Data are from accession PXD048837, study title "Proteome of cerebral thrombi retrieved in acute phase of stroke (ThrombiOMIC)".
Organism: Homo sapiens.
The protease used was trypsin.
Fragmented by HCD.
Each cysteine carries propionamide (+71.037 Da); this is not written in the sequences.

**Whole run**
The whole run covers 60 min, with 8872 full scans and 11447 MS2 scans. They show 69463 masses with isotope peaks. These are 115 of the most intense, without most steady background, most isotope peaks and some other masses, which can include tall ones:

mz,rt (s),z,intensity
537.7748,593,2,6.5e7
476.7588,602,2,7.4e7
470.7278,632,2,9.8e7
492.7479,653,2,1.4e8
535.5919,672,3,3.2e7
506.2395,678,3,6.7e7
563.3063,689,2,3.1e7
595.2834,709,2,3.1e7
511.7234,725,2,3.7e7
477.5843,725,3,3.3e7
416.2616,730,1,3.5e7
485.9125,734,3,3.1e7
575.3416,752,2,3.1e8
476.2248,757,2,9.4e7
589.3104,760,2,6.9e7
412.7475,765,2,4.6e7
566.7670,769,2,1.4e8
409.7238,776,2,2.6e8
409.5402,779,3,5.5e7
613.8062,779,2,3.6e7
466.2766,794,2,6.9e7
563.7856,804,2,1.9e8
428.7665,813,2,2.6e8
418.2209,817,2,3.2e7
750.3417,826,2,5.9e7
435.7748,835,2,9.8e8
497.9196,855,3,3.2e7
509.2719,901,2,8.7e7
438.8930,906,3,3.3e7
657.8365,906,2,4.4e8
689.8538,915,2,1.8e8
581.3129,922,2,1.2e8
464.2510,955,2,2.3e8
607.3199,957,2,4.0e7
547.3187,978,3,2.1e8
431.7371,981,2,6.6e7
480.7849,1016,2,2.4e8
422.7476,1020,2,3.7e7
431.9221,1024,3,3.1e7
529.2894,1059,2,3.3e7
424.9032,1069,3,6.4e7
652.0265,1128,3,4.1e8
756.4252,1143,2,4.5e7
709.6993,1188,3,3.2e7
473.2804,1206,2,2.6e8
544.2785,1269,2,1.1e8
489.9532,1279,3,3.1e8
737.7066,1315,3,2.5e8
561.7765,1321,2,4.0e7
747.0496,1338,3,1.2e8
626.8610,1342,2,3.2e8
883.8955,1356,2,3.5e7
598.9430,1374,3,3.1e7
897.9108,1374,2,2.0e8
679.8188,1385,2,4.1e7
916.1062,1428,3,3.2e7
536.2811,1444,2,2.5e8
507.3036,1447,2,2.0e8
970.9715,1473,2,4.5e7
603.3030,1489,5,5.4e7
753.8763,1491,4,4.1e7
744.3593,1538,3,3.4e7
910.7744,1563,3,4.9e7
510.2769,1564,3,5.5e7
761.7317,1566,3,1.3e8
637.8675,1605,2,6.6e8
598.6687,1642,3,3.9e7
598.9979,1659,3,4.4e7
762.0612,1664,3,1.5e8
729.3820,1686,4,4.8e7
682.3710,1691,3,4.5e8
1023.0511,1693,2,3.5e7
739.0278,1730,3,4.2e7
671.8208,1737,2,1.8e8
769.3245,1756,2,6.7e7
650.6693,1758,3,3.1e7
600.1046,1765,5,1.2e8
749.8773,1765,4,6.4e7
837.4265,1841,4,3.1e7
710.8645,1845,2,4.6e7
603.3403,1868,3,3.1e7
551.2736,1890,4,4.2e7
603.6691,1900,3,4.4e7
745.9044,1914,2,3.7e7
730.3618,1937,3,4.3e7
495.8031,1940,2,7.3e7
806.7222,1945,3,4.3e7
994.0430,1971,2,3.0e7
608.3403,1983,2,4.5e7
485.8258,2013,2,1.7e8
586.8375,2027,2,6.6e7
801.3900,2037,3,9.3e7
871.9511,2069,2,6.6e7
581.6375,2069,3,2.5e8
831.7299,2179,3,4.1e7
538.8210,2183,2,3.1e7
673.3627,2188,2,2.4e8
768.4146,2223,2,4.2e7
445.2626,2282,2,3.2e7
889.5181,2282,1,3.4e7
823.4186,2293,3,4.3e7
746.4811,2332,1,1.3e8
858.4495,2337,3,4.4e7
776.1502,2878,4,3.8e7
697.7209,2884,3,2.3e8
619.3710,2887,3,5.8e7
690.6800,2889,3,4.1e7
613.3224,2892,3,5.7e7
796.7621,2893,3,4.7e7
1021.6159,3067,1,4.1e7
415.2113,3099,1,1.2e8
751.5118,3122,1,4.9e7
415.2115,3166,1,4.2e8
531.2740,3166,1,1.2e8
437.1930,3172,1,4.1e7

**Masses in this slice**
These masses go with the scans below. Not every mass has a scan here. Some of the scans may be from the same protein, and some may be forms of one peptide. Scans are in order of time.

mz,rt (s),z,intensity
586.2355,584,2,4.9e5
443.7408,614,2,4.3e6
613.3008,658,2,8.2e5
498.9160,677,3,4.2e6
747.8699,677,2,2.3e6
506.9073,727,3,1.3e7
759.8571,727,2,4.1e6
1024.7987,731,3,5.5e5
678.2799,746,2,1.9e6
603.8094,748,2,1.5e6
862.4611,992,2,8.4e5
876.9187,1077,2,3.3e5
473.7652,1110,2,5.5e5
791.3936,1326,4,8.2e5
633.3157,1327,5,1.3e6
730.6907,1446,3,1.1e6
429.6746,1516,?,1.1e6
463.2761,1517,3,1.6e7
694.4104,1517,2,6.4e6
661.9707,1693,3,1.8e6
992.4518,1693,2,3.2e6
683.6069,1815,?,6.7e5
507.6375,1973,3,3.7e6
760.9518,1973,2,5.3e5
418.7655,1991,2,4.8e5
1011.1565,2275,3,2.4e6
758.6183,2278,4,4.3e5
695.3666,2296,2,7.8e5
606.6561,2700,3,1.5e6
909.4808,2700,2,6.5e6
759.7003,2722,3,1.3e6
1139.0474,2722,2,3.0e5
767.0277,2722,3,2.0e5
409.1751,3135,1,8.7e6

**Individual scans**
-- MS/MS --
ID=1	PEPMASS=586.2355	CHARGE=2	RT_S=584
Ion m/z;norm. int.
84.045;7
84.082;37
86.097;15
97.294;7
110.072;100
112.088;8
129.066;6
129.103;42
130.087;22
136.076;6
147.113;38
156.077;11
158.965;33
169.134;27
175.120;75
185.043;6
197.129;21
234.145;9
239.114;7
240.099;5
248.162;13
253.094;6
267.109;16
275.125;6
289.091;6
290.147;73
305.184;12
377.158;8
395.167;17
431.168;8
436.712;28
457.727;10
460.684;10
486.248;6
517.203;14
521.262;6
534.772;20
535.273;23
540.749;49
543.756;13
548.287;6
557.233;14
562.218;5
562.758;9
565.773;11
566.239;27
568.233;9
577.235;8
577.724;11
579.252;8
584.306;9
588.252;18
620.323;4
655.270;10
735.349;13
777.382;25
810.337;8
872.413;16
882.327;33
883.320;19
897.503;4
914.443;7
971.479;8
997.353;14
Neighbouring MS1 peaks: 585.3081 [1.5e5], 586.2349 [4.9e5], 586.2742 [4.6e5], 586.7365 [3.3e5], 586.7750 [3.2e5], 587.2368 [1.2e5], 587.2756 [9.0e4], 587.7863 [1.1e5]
Ion assignments: imm L/I 86.097; imm H 110.072; imm R-NH3 112.088; imm Y 136.076; y1+ 175.120; b2+ 289.091; y2+ 290.147; b4+ 517.203; y4+ 568.233; precursor-H2O++ 577.235; precursor-NH3++ 577.724; y5+ 655.270; b7+ 882.327; b8+ 997.353
Match: HEIDSYDDR plus a sodium ion in place of a proton (+21.982 Da), site not determined (probable, 90%)

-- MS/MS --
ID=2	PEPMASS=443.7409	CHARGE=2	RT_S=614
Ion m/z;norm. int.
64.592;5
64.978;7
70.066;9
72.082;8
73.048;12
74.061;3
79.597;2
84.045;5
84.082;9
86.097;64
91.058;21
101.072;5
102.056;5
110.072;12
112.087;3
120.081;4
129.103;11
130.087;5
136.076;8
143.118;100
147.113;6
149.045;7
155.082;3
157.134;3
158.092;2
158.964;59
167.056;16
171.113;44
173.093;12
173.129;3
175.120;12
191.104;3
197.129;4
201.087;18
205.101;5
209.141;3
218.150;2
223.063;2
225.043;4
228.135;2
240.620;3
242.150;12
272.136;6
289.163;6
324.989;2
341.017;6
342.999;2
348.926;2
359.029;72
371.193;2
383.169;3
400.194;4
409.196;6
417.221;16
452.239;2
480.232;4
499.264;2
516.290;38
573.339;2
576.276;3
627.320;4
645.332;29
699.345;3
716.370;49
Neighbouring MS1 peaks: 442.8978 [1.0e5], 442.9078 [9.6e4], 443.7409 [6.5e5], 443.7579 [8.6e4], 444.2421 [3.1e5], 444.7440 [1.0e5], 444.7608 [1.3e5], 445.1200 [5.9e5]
Ion assignments: imm V 72.082; imm E-H2O 84.045; imm L/I 86.097; imm Q 101.072; imm E 102.056; imm R-NH3 112.087; a2+ 143.118; y1-NH3+ 158.092; b2+ 171.113; int. AE-CO 173.093; y1+ 175.120; int. AE 201.087; int. VQ 228.135; b3+ 242.150; y2-NH3+ 272.136; y2+ 289.163; b4+ 371.193; y3-NH3+ 400.194; y3+ 417.221; y4-NH3+ 499.264; y4+ 516.290; y5-H2O+ 627.320; y5+ 645.332; y6-NH3+ 699.345; y6+ 716.370
Match: GLAEVQNR (secure, 99%)

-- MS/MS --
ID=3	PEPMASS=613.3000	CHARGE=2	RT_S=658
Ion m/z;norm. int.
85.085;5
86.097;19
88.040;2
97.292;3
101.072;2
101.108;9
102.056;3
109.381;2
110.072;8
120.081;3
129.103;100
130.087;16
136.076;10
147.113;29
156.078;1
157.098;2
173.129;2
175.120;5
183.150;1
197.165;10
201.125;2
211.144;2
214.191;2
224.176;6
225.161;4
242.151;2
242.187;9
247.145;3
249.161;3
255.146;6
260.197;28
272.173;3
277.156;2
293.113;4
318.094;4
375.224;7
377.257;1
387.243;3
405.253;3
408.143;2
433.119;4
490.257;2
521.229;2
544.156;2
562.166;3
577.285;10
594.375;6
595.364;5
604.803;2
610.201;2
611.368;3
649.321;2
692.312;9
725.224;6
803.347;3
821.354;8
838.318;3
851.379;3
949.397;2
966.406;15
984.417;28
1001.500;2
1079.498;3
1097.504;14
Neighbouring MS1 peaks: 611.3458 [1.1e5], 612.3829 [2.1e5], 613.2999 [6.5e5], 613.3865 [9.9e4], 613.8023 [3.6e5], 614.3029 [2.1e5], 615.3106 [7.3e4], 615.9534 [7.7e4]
Ion assignments: imm L/I 86.097; imm D 88.040; a1+ 101.108; imm E 102.056; y1-H2O+ 129.103; y1-NH3+ 130.087; imm Y 136.076; y1+ 147.113; a2+ 214.191; b2-H2O+ 224.176; b2-NH3+ 225.161; b2+ 242.187; int. LY-CO 249.161; y2+ 260.197; int. LY 277.156; int. YE 293.113; int. DSD 318.094; y3+ 375.224; a3+ 377.257; b3-H2O+ 387.243; b3+ 405.253; int. YED 408.143; int. DSDD 433.119; y4+ 490.257; int. LYED 521.229; y5+ 577.285; b5+ 649.321; y6+ 692.312; y7-H2O+ 803.347; y7+ 821.354; b7+ 851.379; b8+ 966.406; y8+ 984.417; b9+ 1079.498; y9+ 1097.504
Match: KLYEDSDDLK (secure, 99%)

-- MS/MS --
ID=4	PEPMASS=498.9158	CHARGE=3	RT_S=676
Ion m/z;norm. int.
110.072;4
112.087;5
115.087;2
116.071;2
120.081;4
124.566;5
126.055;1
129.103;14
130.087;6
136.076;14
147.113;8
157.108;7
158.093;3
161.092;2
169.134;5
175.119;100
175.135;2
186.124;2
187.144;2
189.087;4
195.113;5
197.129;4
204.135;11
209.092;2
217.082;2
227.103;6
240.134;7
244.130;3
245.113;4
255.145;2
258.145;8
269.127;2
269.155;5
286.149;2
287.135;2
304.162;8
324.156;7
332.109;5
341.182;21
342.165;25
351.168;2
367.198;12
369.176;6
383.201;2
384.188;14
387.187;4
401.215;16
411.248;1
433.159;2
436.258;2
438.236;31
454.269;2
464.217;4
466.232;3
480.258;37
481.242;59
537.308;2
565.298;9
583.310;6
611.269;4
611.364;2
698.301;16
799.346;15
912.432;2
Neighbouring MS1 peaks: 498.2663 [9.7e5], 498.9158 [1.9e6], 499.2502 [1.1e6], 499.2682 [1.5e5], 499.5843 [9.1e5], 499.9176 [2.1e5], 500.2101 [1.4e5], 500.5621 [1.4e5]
Ion assignments: y1-H2O+ 129.103; y1-NH3+ 130.087; imm Y 136.076; y1+ 147.113; y2-H2O+ 186.124; y2+ 204.135; b2-H2O+ 240.134; b2+ 258.145; int. SED 332.109; y3+ 367.198; b3-H2O+ 369.176; b3+ 387.187; int. TSED 433.159; int. KEPV 454.269; y4-H2O+ 464.217; b4-H2O+ 466.232; b5-H2O+ 565.298; b5+ 583.310; y5+ 611.269; y6+ 698.301; y7+ 799.346; y8+ 912.432
Match: EKEPVLTSEDYGK (secure, 99%)

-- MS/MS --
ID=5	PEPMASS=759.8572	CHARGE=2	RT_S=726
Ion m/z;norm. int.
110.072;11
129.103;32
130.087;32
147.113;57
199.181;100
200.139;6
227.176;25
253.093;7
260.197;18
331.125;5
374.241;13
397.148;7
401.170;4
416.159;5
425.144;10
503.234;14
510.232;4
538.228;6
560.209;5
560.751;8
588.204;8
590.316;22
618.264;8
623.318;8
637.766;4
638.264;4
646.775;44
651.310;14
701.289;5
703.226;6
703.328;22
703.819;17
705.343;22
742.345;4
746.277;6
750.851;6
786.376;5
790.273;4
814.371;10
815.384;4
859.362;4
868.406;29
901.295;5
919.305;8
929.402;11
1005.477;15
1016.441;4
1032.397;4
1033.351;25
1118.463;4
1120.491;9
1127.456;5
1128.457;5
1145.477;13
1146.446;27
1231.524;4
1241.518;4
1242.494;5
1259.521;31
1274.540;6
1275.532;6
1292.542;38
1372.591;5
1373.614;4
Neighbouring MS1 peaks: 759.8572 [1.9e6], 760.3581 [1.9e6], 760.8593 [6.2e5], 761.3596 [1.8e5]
Ion assignments: imm H 110.072; y1-H2O+ 129.103; y1-NH3+ 130.087; y1+ 147.113; a2+ 199.181; b2+ 227.176; int. DH 253.093; y2+ 260.197; int. SEN 331.125; y3+ 374.241; int. IGDD 401.170; int. DHY 416.159; int. GDDH 425.144; y8++ 503.234; y9++ 560.751; y5+ 590.316; y10++ 618.264; a6+ 623.318; y11-H2O++ 637.766; y11-NH3++ 638.264; y11++ 646.775; b6+ 651.310; y6+ 705.343; precursor-H2O++ 750.851; a7+ 786.376; b7+ 814.371; y7+ 868.406; b8+ 929.402; b9+ 1016.441; y9+ 1120.491; b10+ 1145.477; a11+ 1231.524; b11-H2O+ 1241.518; b11-NH3+ 1242.494; b11+ 1259.521; y11-H2O+ 1274.540; y11-H2O+ iso1 1275.532; y11+ 1292.542
Match: LIGDDHYDSENIK (secure, 99%)

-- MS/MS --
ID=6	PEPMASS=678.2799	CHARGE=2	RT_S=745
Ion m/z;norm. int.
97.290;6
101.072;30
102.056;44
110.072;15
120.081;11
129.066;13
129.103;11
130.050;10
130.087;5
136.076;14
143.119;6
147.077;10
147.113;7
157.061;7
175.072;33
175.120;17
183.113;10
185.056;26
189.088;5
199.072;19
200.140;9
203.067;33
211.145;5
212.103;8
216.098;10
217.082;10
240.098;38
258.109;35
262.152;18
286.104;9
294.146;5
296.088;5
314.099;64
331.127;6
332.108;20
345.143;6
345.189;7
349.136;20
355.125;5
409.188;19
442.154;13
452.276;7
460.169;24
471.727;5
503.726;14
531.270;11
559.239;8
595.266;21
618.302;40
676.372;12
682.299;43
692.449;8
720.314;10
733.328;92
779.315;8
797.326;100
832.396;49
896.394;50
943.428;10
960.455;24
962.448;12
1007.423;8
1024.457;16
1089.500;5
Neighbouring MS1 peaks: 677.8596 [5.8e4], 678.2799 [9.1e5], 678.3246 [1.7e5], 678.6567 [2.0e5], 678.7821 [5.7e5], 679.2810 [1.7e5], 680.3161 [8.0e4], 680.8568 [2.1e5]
Ion assignments: imm Q 101.072; imm E 102.056; a2+ 175.072; y1+ 175.120; b2-H2O+ 185.056; int. SE-CO 189.088; int. SE-H2O 199.072; b2+ 203.067; int. SE 217.082; int. EQ-H2O 240.098; int. EQ 258.109; y2+ 262.152; b3-H2O+ 314.099; b3+ 332.108; int. SEQ 345.143; y3-CH4SO+ 345.189; y3+ 409.188; b4-H2O+ 442.154; b4+ 460.169; y8-H2O++ 503.726; y4-CH4SO+ 531.270; b5+ 559.239; y4+ 595.266; y5-CH4SO+ 618.302; y5+ 682.299; y6-CH4SO+ 733.328; y6-H2O+ 779.315; y6+ 797.326; y7-CH4SO+ 832.396; y7+ 896.394; y8-CH4SO+ 960.455; y8-NH3+ 1007.423; y8+ 1024.457; y9-CH4SO+ 1089.500
Match: DSEQVDSWM(+15.99)SR (secure, 99%)

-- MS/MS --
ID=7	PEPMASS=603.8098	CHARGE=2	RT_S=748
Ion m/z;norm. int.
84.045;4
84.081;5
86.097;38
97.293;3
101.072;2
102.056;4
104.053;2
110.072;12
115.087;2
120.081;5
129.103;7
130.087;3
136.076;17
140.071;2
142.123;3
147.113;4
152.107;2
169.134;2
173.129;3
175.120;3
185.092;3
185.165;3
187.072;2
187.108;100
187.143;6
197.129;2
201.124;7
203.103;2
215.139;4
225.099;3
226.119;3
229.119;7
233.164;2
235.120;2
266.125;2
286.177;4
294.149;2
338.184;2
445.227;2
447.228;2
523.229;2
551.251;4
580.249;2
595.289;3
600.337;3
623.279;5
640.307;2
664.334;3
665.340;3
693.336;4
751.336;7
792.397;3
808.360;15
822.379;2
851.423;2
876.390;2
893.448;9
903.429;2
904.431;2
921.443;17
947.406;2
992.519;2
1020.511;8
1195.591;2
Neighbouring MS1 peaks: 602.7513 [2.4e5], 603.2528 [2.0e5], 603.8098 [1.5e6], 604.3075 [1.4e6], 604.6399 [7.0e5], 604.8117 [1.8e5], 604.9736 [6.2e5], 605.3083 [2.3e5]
Ion assignments: imm E-H2O 84.045; imm L/I 86.097; imm Q 101.072; imm E 102.056; imm H 110.072; int. VP-CO 169.134; int. AD 187.072; y2+ 187.108; int. VP 197.129; a2+ 201.124; b2+ 229.119; int. HQ 266.125; y3+ 286.177; y9-H2O++ 445.227; b6+ 623.279; b7+ 751.336; b8+ 808.360; a9+ 893.448; b9-H2O+ 903.429; b9-H2O+ iso1 904.431; b9+ 921.443; a10+ 992.519; b10+ 1020.511
Match: VEAADHQGIVPA (secure, 99%)

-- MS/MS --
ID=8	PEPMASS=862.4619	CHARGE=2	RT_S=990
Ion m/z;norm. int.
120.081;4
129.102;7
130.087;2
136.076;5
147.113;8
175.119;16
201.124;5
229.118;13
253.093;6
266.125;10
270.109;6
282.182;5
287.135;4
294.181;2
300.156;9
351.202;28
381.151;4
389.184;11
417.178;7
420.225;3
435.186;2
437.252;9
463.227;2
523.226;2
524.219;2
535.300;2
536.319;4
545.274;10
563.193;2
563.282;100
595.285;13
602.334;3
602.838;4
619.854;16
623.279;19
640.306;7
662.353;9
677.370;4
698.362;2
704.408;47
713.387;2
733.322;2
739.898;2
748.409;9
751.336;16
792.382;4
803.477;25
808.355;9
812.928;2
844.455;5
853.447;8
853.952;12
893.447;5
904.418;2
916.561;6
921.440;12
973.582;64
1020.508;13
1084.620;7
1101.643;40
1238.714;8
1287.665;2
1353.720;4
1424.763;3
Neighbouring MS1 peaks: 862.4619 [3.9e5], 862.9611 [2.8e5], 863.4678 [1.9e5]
Against scan 7, the neutral mass is about 517.30 Da heavier. The peaks in common include scan 7's b2+, b6+, b7+, b8+, b9+ and b10+. Moved by the same mass: scan 7's y2+ to 704.408 (y6+ here), y3+ to 803.477 (y7+ here).
Ion assignments: imm Y 136.076; y1+ 175.119; a2+ 201.124; b2+ 229.118; int. DH 253.093; int. HQ 266.125; b3+ 300.156; int. DHQ 381.151; y3-NH3+ 420.225; y3+ 437.252; y4+ 536.319; a6+ 595.285; y11++ 619.854; b6+ 623.279; y12++ 677.370; y6+ 704.408; b7-H2O+ 733.322; y14-NH3++ 739.898; y14++ 748.409; b7+ 751.336; y7+ 803.477; b8+ 808.355; y15++ 812.928; precursor-H2O++ 853.447; precursor-NH3++ 853.952; a9+ 893.447; b9-NH3+ 904.418; y8+ 916.561; b9+ 921.440; y9+ 973.582; b10+ 1020.508; y10-NH3+ 1084.620; y10+ 1101.643; b13+ 1287.665; y12+ 1353.720; y13+ 1424.763
Match: VEAADHQGIVPAVYVR (secure, 99%)

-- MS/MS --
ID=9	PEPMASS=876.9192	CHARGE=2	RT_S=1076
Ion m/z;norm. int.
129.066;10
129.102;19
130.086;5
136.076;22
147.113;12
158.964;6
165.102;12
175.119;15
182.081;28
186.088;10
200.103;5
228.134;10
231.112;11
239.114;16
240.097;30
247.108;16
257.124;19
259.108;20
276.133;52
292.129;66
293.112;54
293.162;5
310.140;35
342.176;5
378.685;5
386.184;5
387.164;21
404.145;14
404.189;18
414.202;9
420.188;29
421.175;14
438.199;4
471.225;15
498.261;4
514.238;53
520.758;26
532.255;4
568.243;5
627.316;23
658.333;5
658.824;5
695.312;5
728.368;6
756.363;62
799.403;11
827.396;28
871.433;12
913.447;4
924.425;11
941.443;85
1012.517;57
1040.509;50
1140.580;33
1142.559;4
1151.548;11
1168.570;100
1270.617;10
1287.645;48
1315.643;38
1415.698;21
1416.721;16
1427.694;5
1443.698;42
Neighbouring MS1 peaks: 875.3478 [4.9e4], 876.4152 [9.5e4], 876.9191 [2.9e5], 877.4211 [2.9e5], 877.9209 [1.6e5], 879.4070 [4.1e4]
Ion assignments: imm Y 136.076; y1+ 182.081; int. AN 186.088; int. VQ 228.134; int. QQ 257.124; int. QF 276.133; y2-H2O+ 292.129; y2-NH3+ 293.112; y2+ 310.140; int. NVQ 342.176; int. QFQ 404.189; b7++ 414.202; y3-H2O+ 420.188; y3-NH3+ 421.175; y3+ 438.199; b8++ 471.225; b4+ 514.238; b9++ 520.758; int. QFQQ 532.255; y4-NH3+ 568.243; b5+ 627.316; b11++ 658.333; a6+ 728.368; b6+ 756.363; a7+ 799.403; b7+ 827.396; a8+ 913.447; b8-NH3+ 924.425; b8+ 941.443; a9+ 1012.517; b9+ 1040.509; a10+ 1140.580; b10-NH3+ 1151.548; b10+ 1168.570; a11+ 1287.645; b11+ 1315.643; a12+ 1415.698; b12+ 1443.698
Match: RQNDLEANVQFQQY (secure, 99%)

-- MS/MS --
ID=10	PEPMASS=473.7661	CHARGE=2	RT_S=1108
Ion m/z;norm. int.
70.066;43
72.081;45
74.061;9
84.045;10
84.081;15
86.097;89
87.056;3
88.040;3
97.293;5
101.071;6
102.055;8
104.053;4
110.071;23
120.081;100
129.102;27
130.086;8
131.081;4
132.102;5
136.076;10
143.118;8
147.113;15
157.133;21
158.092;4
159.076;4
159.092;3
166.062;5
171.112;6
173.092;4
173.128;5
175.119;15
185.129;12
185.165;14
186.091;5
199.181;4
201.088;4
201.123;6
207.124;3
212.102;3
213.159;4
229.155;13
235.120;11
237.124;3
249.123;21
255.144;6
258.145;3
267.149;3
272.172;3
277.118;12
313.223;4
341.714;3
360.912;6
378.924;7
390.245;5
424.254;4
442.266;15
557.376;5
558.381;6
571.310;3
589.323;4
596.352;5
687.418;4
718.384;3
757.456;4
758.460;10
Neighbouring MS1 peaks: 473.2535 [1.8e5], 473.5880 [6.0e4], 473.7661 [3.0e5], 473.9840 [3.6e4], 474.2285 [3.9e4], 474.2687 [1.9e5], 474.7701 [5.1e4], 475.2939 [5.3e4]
Ion assignments: no assignments
Match: not identified

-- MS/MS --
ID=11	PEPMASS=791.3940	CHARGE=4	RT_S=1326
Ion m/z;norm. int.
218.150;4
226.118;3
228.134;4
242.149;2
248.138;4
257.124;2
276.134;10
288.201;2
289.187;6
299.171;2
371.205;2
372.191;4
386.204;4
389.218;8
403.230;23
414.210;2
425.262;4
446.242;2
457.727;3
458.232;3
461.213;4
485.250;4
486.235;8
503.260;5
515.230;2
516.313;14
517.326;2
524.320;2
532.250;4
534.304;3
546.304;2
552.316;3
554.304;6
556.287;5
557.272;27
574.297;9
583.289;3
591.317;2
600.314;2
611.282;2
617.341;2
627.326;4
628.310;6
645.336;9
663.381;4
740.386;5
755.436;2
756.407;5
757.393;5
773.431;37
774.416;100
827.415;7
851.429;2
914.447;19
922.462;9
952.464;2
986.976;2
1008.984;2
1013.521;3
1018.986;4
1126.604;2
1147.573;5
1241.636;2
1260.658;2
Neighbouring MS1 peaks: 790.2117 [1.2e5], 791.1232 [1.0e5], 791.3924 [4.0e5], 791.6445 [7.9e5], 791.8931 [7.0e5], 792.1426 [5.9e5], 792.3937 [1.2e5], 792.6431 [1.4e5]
Ion assignments: y2+ 288.201; y6++ 414.210; y3+ 425.262; y7++ 457.727; a5+ 524.320; b5-H2O+ 534.304; b5+ 552.316; y4+ 554.304; b11++ 574.297; y5+ 740.386; y6+ 827.415; b8+ 851.429; y7+ 914.447; b9+ 922.462; b17-H2O++ 952.464; y8+ 1013.521; b18++ 1018.986; y9+ 1126.604; b11+ 1147.573; y10+ 1241.636; b12+ 1260.658
Match: LTLSHPSDAPQIQEM(+15.99)KEDLVSSWEHIR (secure, 99%)

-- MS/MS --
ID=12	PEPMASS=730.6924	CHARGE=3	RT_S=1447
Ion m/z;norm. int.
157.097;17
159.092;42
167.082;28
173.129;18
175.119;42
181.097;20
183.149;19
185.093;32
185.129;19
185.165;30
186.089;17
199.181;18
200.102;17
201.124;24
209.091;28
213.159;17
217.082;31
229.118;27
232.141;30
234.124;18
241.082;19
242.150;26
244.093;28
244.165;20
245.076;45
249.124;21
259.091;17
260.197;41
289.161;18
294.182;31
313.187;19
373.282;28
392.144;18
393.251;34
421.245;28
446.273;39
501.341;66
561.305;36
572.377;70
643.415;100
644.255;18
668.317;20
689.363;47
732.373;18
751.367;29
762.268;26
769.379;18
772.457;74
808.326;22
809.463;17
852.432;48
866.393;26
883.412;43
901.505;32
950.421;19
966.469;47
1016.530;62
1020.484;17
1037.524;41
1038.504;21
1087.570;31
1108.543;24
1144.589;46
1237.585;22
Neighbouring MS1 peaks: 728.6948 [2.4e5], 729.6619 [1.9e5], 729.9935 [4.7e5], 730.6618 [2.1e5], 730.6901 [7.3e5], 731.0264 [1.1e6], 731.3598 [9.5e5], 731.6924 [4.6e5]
Ion assignments: int. AAG 200.102; b2-H2O+ 209.091; int. GAL 242.150; int. GAD 244.093; y2+ 260.197; int. AGAL 313.187; y3+ 373.282; b4-H2O+ 421.245; y5+ 501.341; y6+ 572.377; y7+ 643.415; b6+ 668.317; b7-H2O+ 751.367; b7+ 769.379; y8+ 772.457; b8-NH3+ 866.393; b8+ 883.412; y9+ 901.505; y10+ 1016.530; y11+ 1087.570; y12+ 1144.589
Match: EPIVDNTNYGADEEAAGALLK (secure, 99%)

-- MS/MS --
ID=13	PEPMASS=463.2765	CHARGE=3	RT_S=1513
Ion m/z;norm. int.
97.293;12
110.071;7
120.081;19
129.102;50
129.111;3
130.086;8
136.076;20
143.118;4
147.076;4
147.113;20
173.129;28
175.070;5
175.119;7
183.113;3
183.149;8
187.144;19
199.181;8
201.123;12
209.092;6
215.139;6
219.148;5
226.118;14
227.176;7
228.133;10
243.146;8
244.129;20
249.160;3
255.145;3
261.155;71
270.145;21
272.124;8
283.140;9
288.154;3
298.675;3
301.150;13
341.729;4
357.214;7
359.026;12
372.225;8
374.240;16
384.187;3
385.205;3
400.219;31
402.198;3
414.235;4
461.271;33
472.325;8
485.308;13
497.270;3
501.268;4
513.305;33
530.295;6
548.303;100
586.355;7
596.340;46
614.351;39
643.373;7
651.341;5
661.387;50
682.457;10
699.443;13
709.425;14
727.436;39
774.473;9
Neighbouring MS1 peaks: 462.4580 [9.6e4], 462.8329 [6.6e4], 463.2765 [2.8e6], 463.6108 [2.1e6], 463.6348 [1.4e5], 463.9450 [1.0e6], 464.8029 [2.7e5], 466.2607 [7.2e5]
Ion assignments: y1-H2O+ 129.102; y1-NH3+ 130.086; int. SS-CO 147.076; y1+ 147.113; int. LS-CO 173.129; int. SS 175.070; int. LS-H2O 183.113; int. LT-CO 187.144; int. LL-CO 199.181; int. LS 201.123; int. LT 215.139; int. LL 227.176; int. IN 228.133; y2-H2O+ 243.146; y2-NH3+ 244.129; y2+ 261.155; int. LSS-H2O 270.145; int. GDV 272.124; b3-H2O+ 283.140; int. LSS 288.154; b6-H2O++ 298.675; b3+ 301.150; y3-NH3+ 357.214; a4+ 372.225; y3+ 374.240; int. GDVL 385.205; b4+ 400.219; int. SSIN 402.198; y4+ 461.271; a5+ 485.308; b5+ 513.305; y5-H2O+ 530.295; y5+ 548.303; a6+ 586.355; b6-H2O+ 596.340; b6+ 614.351; y6-H2O+ 643.373; y6+ 661.387; a7+ 699.443; b7-H2O+ 709.425; b7+ 727.436; y7+ 774.473
Match: KGDVLTLLSSINK (secure, 99%)

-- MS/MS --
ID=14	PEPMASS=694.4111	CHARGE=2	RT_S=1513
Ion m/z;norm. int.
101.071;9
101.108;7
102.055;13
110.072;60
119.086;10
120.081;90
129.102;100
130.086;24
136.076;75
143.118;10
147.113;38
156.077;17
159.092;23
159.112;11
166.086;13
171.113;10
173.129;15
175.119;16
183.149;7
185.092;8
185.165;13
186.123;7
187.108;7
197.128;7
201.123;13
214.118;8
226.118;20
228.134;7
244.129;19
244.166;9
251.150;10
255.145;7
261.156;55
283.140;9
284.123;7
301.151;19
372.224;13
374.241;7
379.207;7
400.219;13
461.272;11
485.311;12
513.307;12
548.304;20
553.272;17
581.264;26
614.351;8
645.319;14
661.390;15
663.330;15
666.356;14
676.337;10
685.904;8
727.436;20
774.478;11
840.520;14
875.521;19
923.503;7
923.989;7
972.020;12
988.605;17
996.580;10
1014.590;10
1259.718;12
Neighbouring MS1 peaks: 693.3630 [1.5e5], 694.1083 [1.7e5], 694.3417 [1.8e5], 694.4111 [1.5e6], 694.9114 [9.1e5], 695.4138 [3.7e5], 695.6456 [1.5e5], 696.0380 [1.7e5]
Same neutral mass as scan 13, in a different charge state and at about the same time. The peaks in common include that scan's b7+, y1+, y2+, y3+, y4+, y5+, y6+ and y7+.
Ion assignments: a1+ 101.108; y1-H2O+ 129.102; y1-NH3+ 130.086; y1+ 147.113; b2+ 186.123; y2-NH3+ 244.129; y2+ 261.156; b3-H2O+ 283.140; b3-NH3+ 284.123; b3+ 301.151; a4+ 372.224; y3+ 374.241; b4+ 400.219; y4+ 461.272; a5+ 485.311; b5+ 513.307; y5+ 548.304; b6+ 614.351; y6+ 661.390; precursor-NH3++ 685.904; b7+ 727.436; y7+ 774.478; b8+ 840.520; y8+ 875.521; y9+ 988.605; b10-H2O+ 996.580; b10+ 1014.590; y12+ 1259.718
Match: KGDVLTLLSSINK (secure, 99%)

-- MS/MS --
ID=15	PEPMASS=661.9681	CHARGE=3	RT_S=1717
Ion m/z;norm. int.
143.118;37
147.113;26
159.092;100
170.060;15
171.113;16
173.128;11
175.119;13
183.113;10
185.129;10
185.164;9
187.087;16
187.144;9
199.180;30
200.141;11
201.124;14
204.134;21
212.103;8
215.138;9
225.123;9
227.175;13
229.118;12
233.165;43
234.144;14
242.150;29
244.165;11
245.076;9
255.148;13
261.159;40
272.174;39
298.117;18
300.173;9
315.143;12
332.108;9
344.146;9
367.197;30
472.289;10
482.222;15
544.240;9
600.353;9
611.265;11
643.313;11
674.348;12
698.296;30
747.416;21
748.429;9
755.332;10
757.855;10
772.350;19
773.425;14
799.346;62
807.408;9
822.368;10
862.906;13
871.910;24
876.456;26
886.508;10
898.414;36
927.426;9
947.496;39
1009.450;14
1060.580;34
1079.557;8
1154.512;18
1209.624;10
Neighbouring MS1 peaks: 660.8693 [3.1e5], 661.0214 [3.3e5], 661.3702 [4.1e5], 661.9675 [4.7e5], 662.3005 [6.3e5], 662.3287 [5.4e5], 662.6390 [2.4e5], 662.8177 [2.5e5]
Ion assignments: y1+ 147.113; imm W 159.092; y2+ 204.134; a2+ 272.174; b2+ 300.173; int. SED 332.108; int. EDV 344.146; y3+ 367.197; y4+ 482.222; b4+ 544.240; y5+ 611.265; b5+ 643.313; y6+ 698.296; b6+ 772.350; y7+ 799.346; y8+ 898.414; y9-NH3+ 1009.450
Match: WLEDVEWQVTSEDYGK (secure, 99%)

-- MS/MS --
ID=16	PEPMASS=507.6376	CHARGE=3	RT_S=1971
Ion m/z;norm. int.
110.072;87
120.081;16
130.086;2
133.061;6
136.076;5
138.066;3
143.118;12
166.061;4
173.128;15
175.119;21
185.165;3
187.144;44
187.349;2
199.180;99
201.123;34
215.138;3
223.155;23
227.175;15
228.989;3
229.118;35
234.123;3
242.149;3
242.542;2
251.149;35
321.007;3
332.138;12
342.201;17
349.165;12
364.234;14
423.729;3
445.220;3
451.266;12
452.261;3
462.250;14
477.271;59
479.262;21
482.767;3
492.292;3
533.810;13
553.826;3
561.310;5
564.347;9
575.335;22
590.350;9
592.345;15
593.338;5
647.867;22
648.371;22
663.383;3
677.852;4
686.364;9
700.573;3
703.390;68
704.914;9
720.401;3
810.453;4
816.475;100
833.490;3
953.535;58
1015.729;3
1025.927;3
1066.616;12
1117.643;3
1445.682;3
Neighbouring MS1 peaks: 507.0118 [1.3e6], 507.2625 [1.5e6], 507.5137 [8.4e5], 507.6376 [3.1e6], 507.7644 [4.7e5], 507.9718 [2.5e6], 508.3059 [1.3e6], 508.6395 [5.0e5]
Ion assignments: imm H 110.072; y1+ 175.119; a2+ 199.180; int. LD-CO 201.123; int. LH-CO 223.155; b2+ 227.175; int. LD 229.118; int. LQ 242.149; int. LH 251.149; y2-NH3+ 332.138; b3+ 342.201; y2+ 349.165; int. LLH 364.234; y3-NH3+ 445.220; y3+ 462.250; y7++ 477.271; int. DLLH 479.262; int. LHLQ 492.292; y8++ 533.810; y4+ 575.335; y9++ 590.350; y10++ 647.867; y10++ iso1 648.371; y5-NH3+ 686.364; y5+ 703.390; y6+ 816.475; y7+ 953.535; y8+ 1066.616
Match: LLDLLHLQLICR (secure, 99%)

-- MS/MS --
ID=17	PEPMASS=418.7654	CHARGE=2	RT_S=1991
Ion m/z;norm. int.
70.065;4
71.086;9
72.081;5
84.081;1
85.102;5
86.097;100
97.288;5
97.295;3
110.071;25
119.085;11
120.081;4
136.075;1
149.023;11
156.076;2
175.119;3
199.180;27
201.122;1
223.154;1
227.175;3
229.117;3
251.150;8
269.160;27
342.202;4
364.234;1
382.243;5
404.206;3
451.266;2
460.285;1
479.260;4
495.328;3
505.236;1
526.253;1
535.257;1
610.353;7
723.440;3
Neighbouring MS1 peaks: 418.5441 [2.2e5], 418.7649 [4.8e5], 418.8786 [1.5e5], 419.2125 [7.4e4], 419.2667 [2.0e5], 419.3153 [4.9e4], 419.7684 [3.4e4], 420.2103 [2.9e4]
Relative to scan 16, this peptide measures about 684.37 Da lighter. Shared peaks include scan 16's b2+ and b3+. Moved by the same mass: scan 16's y7+ to 269.160 (y2+ here), y8+ to 382.243 (y3+ here).
Ion assignments: imm L/I 86.097; imm H 110.071; a2+ 199.180; int. LD-CO 201.122; b2+ 227.175; int. LD 229.117; y2-H2O+ 251.150; y2+ 269.160; b3+ 342.202; y3-H2O+ 364.234; y3+ 382.243; int. DLLH 479.260; y4+ 495.328; y5+ 610.353; y6+ 723.440
Match: LLDLLHL (secure, 99%)

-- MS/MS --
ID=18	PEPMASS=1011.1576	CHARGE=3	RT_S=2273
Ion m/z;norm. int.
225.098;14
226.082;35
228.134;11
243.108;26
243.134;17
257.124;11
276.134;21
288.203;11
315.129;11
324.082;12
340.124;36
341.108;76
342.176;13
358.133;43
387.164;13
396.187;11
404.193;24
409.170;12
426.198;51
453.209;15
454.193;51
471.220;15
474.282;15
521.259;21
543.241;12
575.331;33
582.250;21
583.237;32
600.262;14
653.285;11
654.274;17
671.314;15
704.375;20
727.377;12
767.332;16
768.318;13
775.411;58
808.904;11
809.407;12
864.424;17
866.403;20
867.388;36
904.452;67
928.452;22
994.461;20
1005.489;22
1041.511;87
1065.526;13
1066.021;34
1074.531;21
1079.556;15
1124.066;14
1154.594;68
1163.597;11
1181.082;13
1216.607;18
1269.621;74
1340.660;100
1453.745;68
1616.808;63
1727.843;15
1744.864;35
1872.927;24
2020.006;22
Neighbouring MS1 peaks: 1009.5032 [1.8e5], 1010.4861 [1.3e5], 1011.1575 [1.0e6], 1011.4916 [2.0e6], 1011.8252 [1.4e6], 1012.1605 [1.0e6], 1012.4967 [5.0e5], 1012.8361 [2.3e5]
Ion assignments: b2-H2O+ 225.098; b2-NH3+ 226.082; int. VQ 228.134; b2+ 243.108; int. LE 243.134; int. QQ 257.124; int. QF 276.134; y2+ 288.203; int. EAN 315.129; b3-H2O+ 340.124; b3-NH3+ 341.108; int. NVQ 342.176; b3+ 358.133; int. QFQ 404.193; b4-H2O+ 453.209; b4-NH3+ 454.193; b4+ 471.220; y3+ 474.282; y8++ 521.259; y4+ 575.331; b5-H2O+ 582.250; b5-NH3+ 583.237; b5+ 600.262; b6-H2O+ 653.285; b6-NH3+ 654.274; y5+ 704.375; y12++ 727.377; b7-H2O+ 767.332; b7-NH3+ 768.318; y6+ 775.411; y13++ 808.904; y13++ iso1 809.407; y14-NH3++ 864.424; b8-H2O+ 866.403; b8-NH3+ 867.388; y7+ 904.452; y15-NH3++ 928.452; b9-H2O+ 994.461; precursor-NH3+++ 1005.489; y8+ 1041.511; y17-H2O++ 1065.526; y17-NH3++ 1066.021; y17++ 1074.531; y18++ 1124.066; y9+ 1154.594; y19++ 1181.082; y20++ 1216.607; y10+ 1269.621; y11+ 1340.660; y12+ 1453.745; y13+ 1616.808; y14-NH3+ 1727.843; y14+ 1744.864; y15+ 1872.927; y16+ 2020.006
Match: QNDLEANVQFQQYLADLHEAETWIR (secure, 99%)

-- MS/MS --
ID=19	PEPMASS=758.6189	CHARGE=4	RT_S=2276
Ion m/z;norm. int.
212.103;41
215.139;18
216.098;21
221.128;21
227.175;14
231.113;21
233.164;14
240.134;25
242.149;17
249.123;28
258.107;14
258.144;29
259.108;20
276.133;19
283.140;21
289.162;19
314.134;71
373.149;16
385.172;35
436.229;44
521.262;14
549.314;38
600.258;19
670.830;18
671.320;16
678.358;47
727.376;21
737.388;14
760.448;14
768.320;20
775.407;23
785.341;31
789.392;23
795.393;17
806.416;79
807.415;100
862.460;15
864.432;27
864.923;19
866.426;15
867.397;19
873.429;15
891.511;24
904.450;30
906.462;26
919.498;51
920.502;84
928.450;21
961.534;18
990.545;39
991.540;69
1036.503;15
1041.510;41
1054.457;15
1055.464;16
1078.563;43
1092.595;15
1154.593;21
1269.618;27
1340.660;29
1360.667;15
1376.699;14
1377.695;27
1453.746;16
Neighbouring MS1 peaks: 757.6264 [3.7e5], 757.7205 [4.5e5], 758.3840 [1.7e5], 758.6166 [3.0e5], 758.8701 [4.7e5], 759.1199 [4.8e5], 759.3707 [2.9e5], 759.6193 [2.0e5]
Same neutral mass as scan 18, at another charge and at about the same time. Recurring here: that scan's y7+, y8+, y8++, y9+, y10+, y11+, y12+ and y12++.
Ion assignments: y8++ 521.262; b5+ 600.258; y11++ 670.830; y12++ 727.376; b7-NH3+ 768.320; y6+ 775.407; b7+ 785.341; y14-NH3++ 864.432; y7+ 904.450; y15-NH3++ 928.450; y8+ 1041.510; y9+ 1154.593; y10+ 1269.618; y11+ 1340.660; y12+ 1453.746
Match: QNDLEANVQFQQYLADLHEAETWIR (probable, 90%)

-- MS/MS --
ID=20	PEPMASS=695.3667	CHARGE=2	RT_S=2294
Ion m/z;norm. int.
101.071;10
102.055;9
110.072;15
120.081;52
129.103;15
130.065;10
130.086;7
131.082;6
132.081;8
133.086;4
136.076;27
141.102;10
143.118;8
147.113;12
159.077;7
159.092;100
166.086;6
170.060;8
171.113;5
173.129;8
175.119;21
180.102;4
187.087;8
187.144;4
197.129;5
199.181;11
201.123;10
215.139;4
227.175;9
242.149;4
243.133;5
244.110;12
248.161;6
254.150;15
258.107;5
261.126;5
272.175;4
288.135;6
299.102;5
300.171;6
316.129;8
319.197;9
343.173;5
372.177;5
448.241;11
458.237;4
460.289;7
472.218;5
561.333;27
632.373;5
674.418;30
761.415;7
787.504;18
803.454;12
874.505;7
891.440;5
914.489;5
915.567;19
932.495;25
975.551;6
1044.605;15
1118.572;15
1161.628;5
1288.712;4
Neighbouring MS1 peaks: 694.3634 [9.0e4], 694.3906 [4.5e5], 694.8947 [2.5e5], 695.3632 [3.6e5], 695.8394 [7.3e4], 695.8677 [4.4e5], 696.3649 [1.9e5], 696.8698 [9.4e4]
Ion assignments: imm E 102.055; y1-H2O+ 129.103; y1-NH3+ 130.086; a2+ 131.082; y1+ 147.113; b2+ 159.077; imm W 159.092; y2+ 248.161; b3-H2O+ 254.150; y3+ 319.197; int. EEL 372.177; y4+ 448.241; b4+ 458.237; y6+ 674.418; y7+ 803.454; y8-H2O+ 914.489; y8+ 932.495; y9+ 1118.572
Match: ASLWEELLEATK (secure, 99%)

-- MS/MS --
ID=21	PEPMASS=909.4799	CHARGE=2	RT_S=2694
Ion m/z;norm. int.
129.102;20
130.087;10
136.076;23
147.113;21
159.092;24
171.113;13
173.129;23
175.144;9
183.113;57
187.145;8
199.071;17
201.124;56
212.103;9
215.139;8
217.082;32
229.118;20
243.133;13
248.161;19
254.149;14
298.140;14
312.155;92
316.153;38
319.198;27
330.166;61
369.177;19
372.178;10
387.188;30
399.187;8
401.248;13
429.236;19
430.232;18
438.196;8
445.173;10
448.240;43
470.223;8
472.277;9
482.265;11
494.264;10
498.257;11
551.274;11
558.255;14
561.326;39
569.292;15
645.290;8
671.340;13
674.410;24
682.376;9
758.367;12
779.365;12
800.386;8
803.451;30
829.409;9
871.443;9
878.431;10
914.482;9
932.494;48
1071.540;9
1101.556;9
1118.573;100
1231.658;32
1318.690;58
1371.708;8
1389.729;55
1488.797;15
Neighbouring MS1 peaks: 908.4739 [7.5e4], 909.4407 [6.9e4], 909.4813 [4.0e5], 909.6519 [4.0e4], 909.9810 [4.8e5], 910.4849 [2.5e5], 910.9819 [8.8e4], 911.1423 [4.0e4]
Compared with scan 20, the neutral mass is about 428.23 Da heavier. The peaks in common include that scan's y1+, y2+, y3+, y4+, y6+, y7+, y8+ and y9+.
Ion assignments: y1-H2O+ 129.102; y1-NH3+ 130.087; y1+ 147.113; imm W 159.092; int. VA 171.113; a2+ 173.129; b2-H2O+ 183.113; int. SE-H2O 199.071; b2+ 201.124; int. EL-CO 215.139; int. SE 217.082; int. EV 229.118; int. EL 243.133; y2+ 248.161; int. SEV-H2O 298.140; b3-H2O+ 312.155; int. SEV 316.153; y3+ 319.198; b3+ 330.166; int. EEL 372.178; int. SEVA 387.188; b4+ 429.236; y4-H2O+ 430.232; int. WEE 445.173; y4+ 448.240; b5-H2O+ 482.265; y9-NH3++ 551.274; int. LWEE 558.255; y5+ 561.326; b6-H2O+ 569.292; y6+ 674.410; b7-H2O+ 682.376; y7+ 803.451; y8-H2O+ 914.482; y8+ 932.494; y9-NH3+ 1101.556; y9+ 1118.573; y10+ 1231.658; y11+ 1318.690; y12-H2O+ 1371.708; y12+ 1389.729; y13+ 1488.797
Match: LSEVASLWEELLEATK (secure, 99%)

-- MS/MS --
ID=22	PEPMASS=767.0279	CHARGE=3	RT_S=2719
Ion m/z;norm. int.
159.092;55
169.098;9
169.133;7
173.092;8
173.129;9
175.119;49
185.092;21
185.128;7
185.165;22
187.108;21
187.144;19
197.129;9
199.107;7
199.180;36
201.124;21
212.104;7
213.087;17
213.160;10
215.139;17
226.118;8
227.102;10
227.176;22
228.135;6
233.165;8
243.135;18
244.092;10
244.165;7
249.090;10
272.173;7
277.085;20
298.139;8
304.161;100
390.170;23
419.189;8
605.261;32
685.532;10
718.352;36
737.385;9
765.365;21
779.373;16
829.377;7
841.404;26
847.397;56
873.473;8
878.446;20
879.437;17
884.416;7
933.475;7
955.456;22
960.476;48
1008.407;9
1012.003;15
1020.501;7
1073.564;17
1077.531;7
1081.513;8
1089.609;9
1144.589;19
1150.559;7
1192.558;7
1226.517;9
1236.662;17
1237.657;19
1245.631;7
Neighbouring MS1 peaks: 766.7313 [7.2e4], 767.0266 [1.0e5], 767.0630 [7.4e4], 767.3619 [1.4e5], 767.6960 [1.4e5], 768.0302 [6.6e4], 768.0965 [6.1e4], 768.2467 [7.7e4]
Ion assignments: imm W 159.092; int. TA 173.092; y1+ 175.119; int. AL 185.128; int. IL-CO 199.180; b2-CH4SO+ 213.087; int. EI-CO 215.139; int. IL 227.176; int. EI 243.135; a2+ 249.090; b2+ 277.085; y2+ 304.161; b3+ 390.170; y3+ 419.189; y4+ 605.261; y5+ 718.352; y6-H2O+ 829.377; y6+ 847.397; y15++ 955.456; y7+ 960.476; y16++ 1012.003; y8+ 1073.564; y9+ 1144.589; b10+ 1226.517; y10+ 1245.631
Match: M(+15.99)EILDNNWTALLELWDER, carrying a sodium ion in place of a proton (+21.982 Da) at an undetermined site (probable, 90%)

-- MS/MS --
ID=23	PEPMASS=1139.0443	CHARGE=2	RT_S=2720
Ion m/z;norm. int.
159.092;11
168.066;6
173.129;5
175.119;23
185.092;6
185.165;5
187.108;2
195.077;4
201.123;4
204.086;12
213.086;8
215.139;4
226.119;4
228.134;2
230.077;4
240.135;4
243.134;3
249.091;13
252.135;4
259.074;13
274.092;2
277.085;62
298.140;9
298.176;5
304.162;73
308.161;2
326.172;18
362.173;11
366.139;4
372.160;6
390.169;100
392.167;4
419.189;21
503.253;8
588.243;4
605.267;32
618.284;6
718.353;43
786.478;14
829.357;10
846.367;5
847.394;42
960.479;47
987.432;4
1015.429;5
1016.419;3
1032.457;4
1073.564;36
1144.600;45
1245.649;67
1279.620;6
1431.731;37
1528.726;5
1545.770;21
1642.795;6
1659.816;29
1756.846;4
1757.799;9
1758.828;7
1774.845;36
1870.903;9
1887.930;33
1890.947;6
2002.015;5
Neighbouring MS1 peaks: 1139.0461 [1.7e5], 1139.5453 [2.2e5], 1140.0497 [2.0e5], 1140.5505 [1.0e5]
Compared with scan 22, the neutral mass is about 21.99 Da lighter. The peaks in common include scan 22's y3+, y4+, y5+, y6+, y7+, y8+, y9+ and y10+.
Ion assignments: imm W 159.092; y1+ 175.119; b2-CH4SO+ 213.086; int. EI-CO 215.139; int. DN 230.077; int. EI 243.134; a2+ 249.091; b2-H2O+ 259.074; b2+ 277.085; y2+ 304.162; b3-CH4SO+ 326.172; a3+ 362.173; b3-H2O+ 372.160; b3+ 390.169; y3+ 419.189; b4+ 503.253; y4-NH3+ 588.243; y4+ 605.267; b5+ 618.284; y5+ 718.353; b7+ 846.367; y6+ 847.394; y7+ 960.479; b8-NH3+ 1015.429; y8+ 1073.564; y9+ 1144.600; y10+ 1245.649; y11+ 1431.731; y12+ 1545.770; y13-NH3+ 1642.795; y13+ 1659.816; y14-NH3+ 1757.799; y14+ 1774.845; y15-NH3+ 1870.903; y15+ 1887.930
Match: M(+15.99)EILDNNWTALLELWDER (secure, 99%)

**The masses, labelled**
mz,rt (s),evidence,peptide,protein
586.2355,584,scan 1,"HEIDSYDDR plus a sodium ion in place of a proton (+21.982 Da), site not determined",SPTA1
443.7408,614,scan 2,GLAEVQNR,SPTA1
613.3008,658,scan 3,KLYEDSDDLK,SPTA1
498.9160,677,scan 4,EKEPVLTSEDYGK,SPTA1
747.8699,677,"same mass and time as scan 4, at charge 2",EKEPVLTSEDYGK,SPTA1
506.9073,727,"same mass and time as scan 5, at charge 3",LIGDDHYDSENIK,SPTA1
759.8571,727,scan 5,LIGDDHYDSENIK,SPTA1
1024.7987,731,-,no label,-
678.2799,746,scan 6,DSEQVDSWM(+15.99)SR,SPTA1
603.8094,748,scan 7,VEAADHQGIVPA,SPTA1
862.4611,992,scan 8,VEAADHQGIVPAVYVR,SPTA1
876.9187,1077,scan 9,RQNDLEANVQFQQY,SPTA1
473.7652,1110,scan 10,no label,-
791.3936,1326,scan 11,LTLSHPSDAPQIQEM(+15.99)KEDLVSSWEHIR,SPTA1
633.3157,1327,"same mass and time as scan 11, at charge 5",LTLSHPSDAPQIQEM(+15.99)KEDLVSSWEHIR,SPTA1
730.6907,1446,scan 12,EPIVDNTNYGADEEAAGALLK,SPTA1
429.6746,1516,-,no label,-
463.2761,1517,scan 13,KGDVLTLLSSINK,SPTA1
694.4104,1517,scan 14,KGDVLTLLSSINK,SPTA1
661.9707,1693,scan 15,WLEDVEWQVTSEDYGK,SPTA1
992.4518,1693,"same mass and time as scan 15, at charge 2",WLEDVEWQVTSEDYGK,SPTA1
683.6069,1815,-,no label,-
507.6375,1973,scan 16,LLDLLHLQLICR,SPTA1
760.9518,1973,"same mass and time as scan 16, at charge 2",LLDLLHLQLICR,SPTA1
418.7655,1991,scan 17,LLDLLHL,SPTA1
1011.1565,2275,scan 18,QNDLEANVQFQQYLADLHEAETWIR,SPTA1
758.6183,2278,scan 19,QNDLEANVQFQQYLADLHEAETWIR,SPTA1
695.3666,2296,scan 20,ASLWEELLEATK,SPTA1
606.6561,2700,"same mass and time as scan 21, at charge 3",LSEVASLWEELLEATK,SPTA1
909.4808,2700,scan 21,LSEVASLWEELLEATK,SPTA1
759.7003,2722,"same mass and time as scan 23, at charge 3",M(+15.99)EILDNNWTALLELWDER,SPTA1
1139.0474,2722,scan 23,M(+15.99)EILDNNWTALLELWDER,SPTA1
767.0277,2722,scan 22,"M(+15.99)EILDNNWTALLELWDER plus a sodium ion in place of a proton (+21.982 Da), site not determined",SPTA1
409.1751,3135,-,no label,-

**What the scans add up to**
- Scans 1, 2, 3, 4, 5, 6, 7, 8, 9, 11, 12, 13, 14, 15, 16, 17, 18, 19, 20, 21, 22 and 23: 19 peptides of Spectrin alpha chain, erythrocytic 1 (SPTA1, P02549). These scans cover residues 282-294, 330-356, 417-425, 451-468, 484-494, 542-554, 586-595, 662-677, 702-725, 789-800, 891-916, 919-939, 1000-1012 and 1017-1032 of its 2419 residues.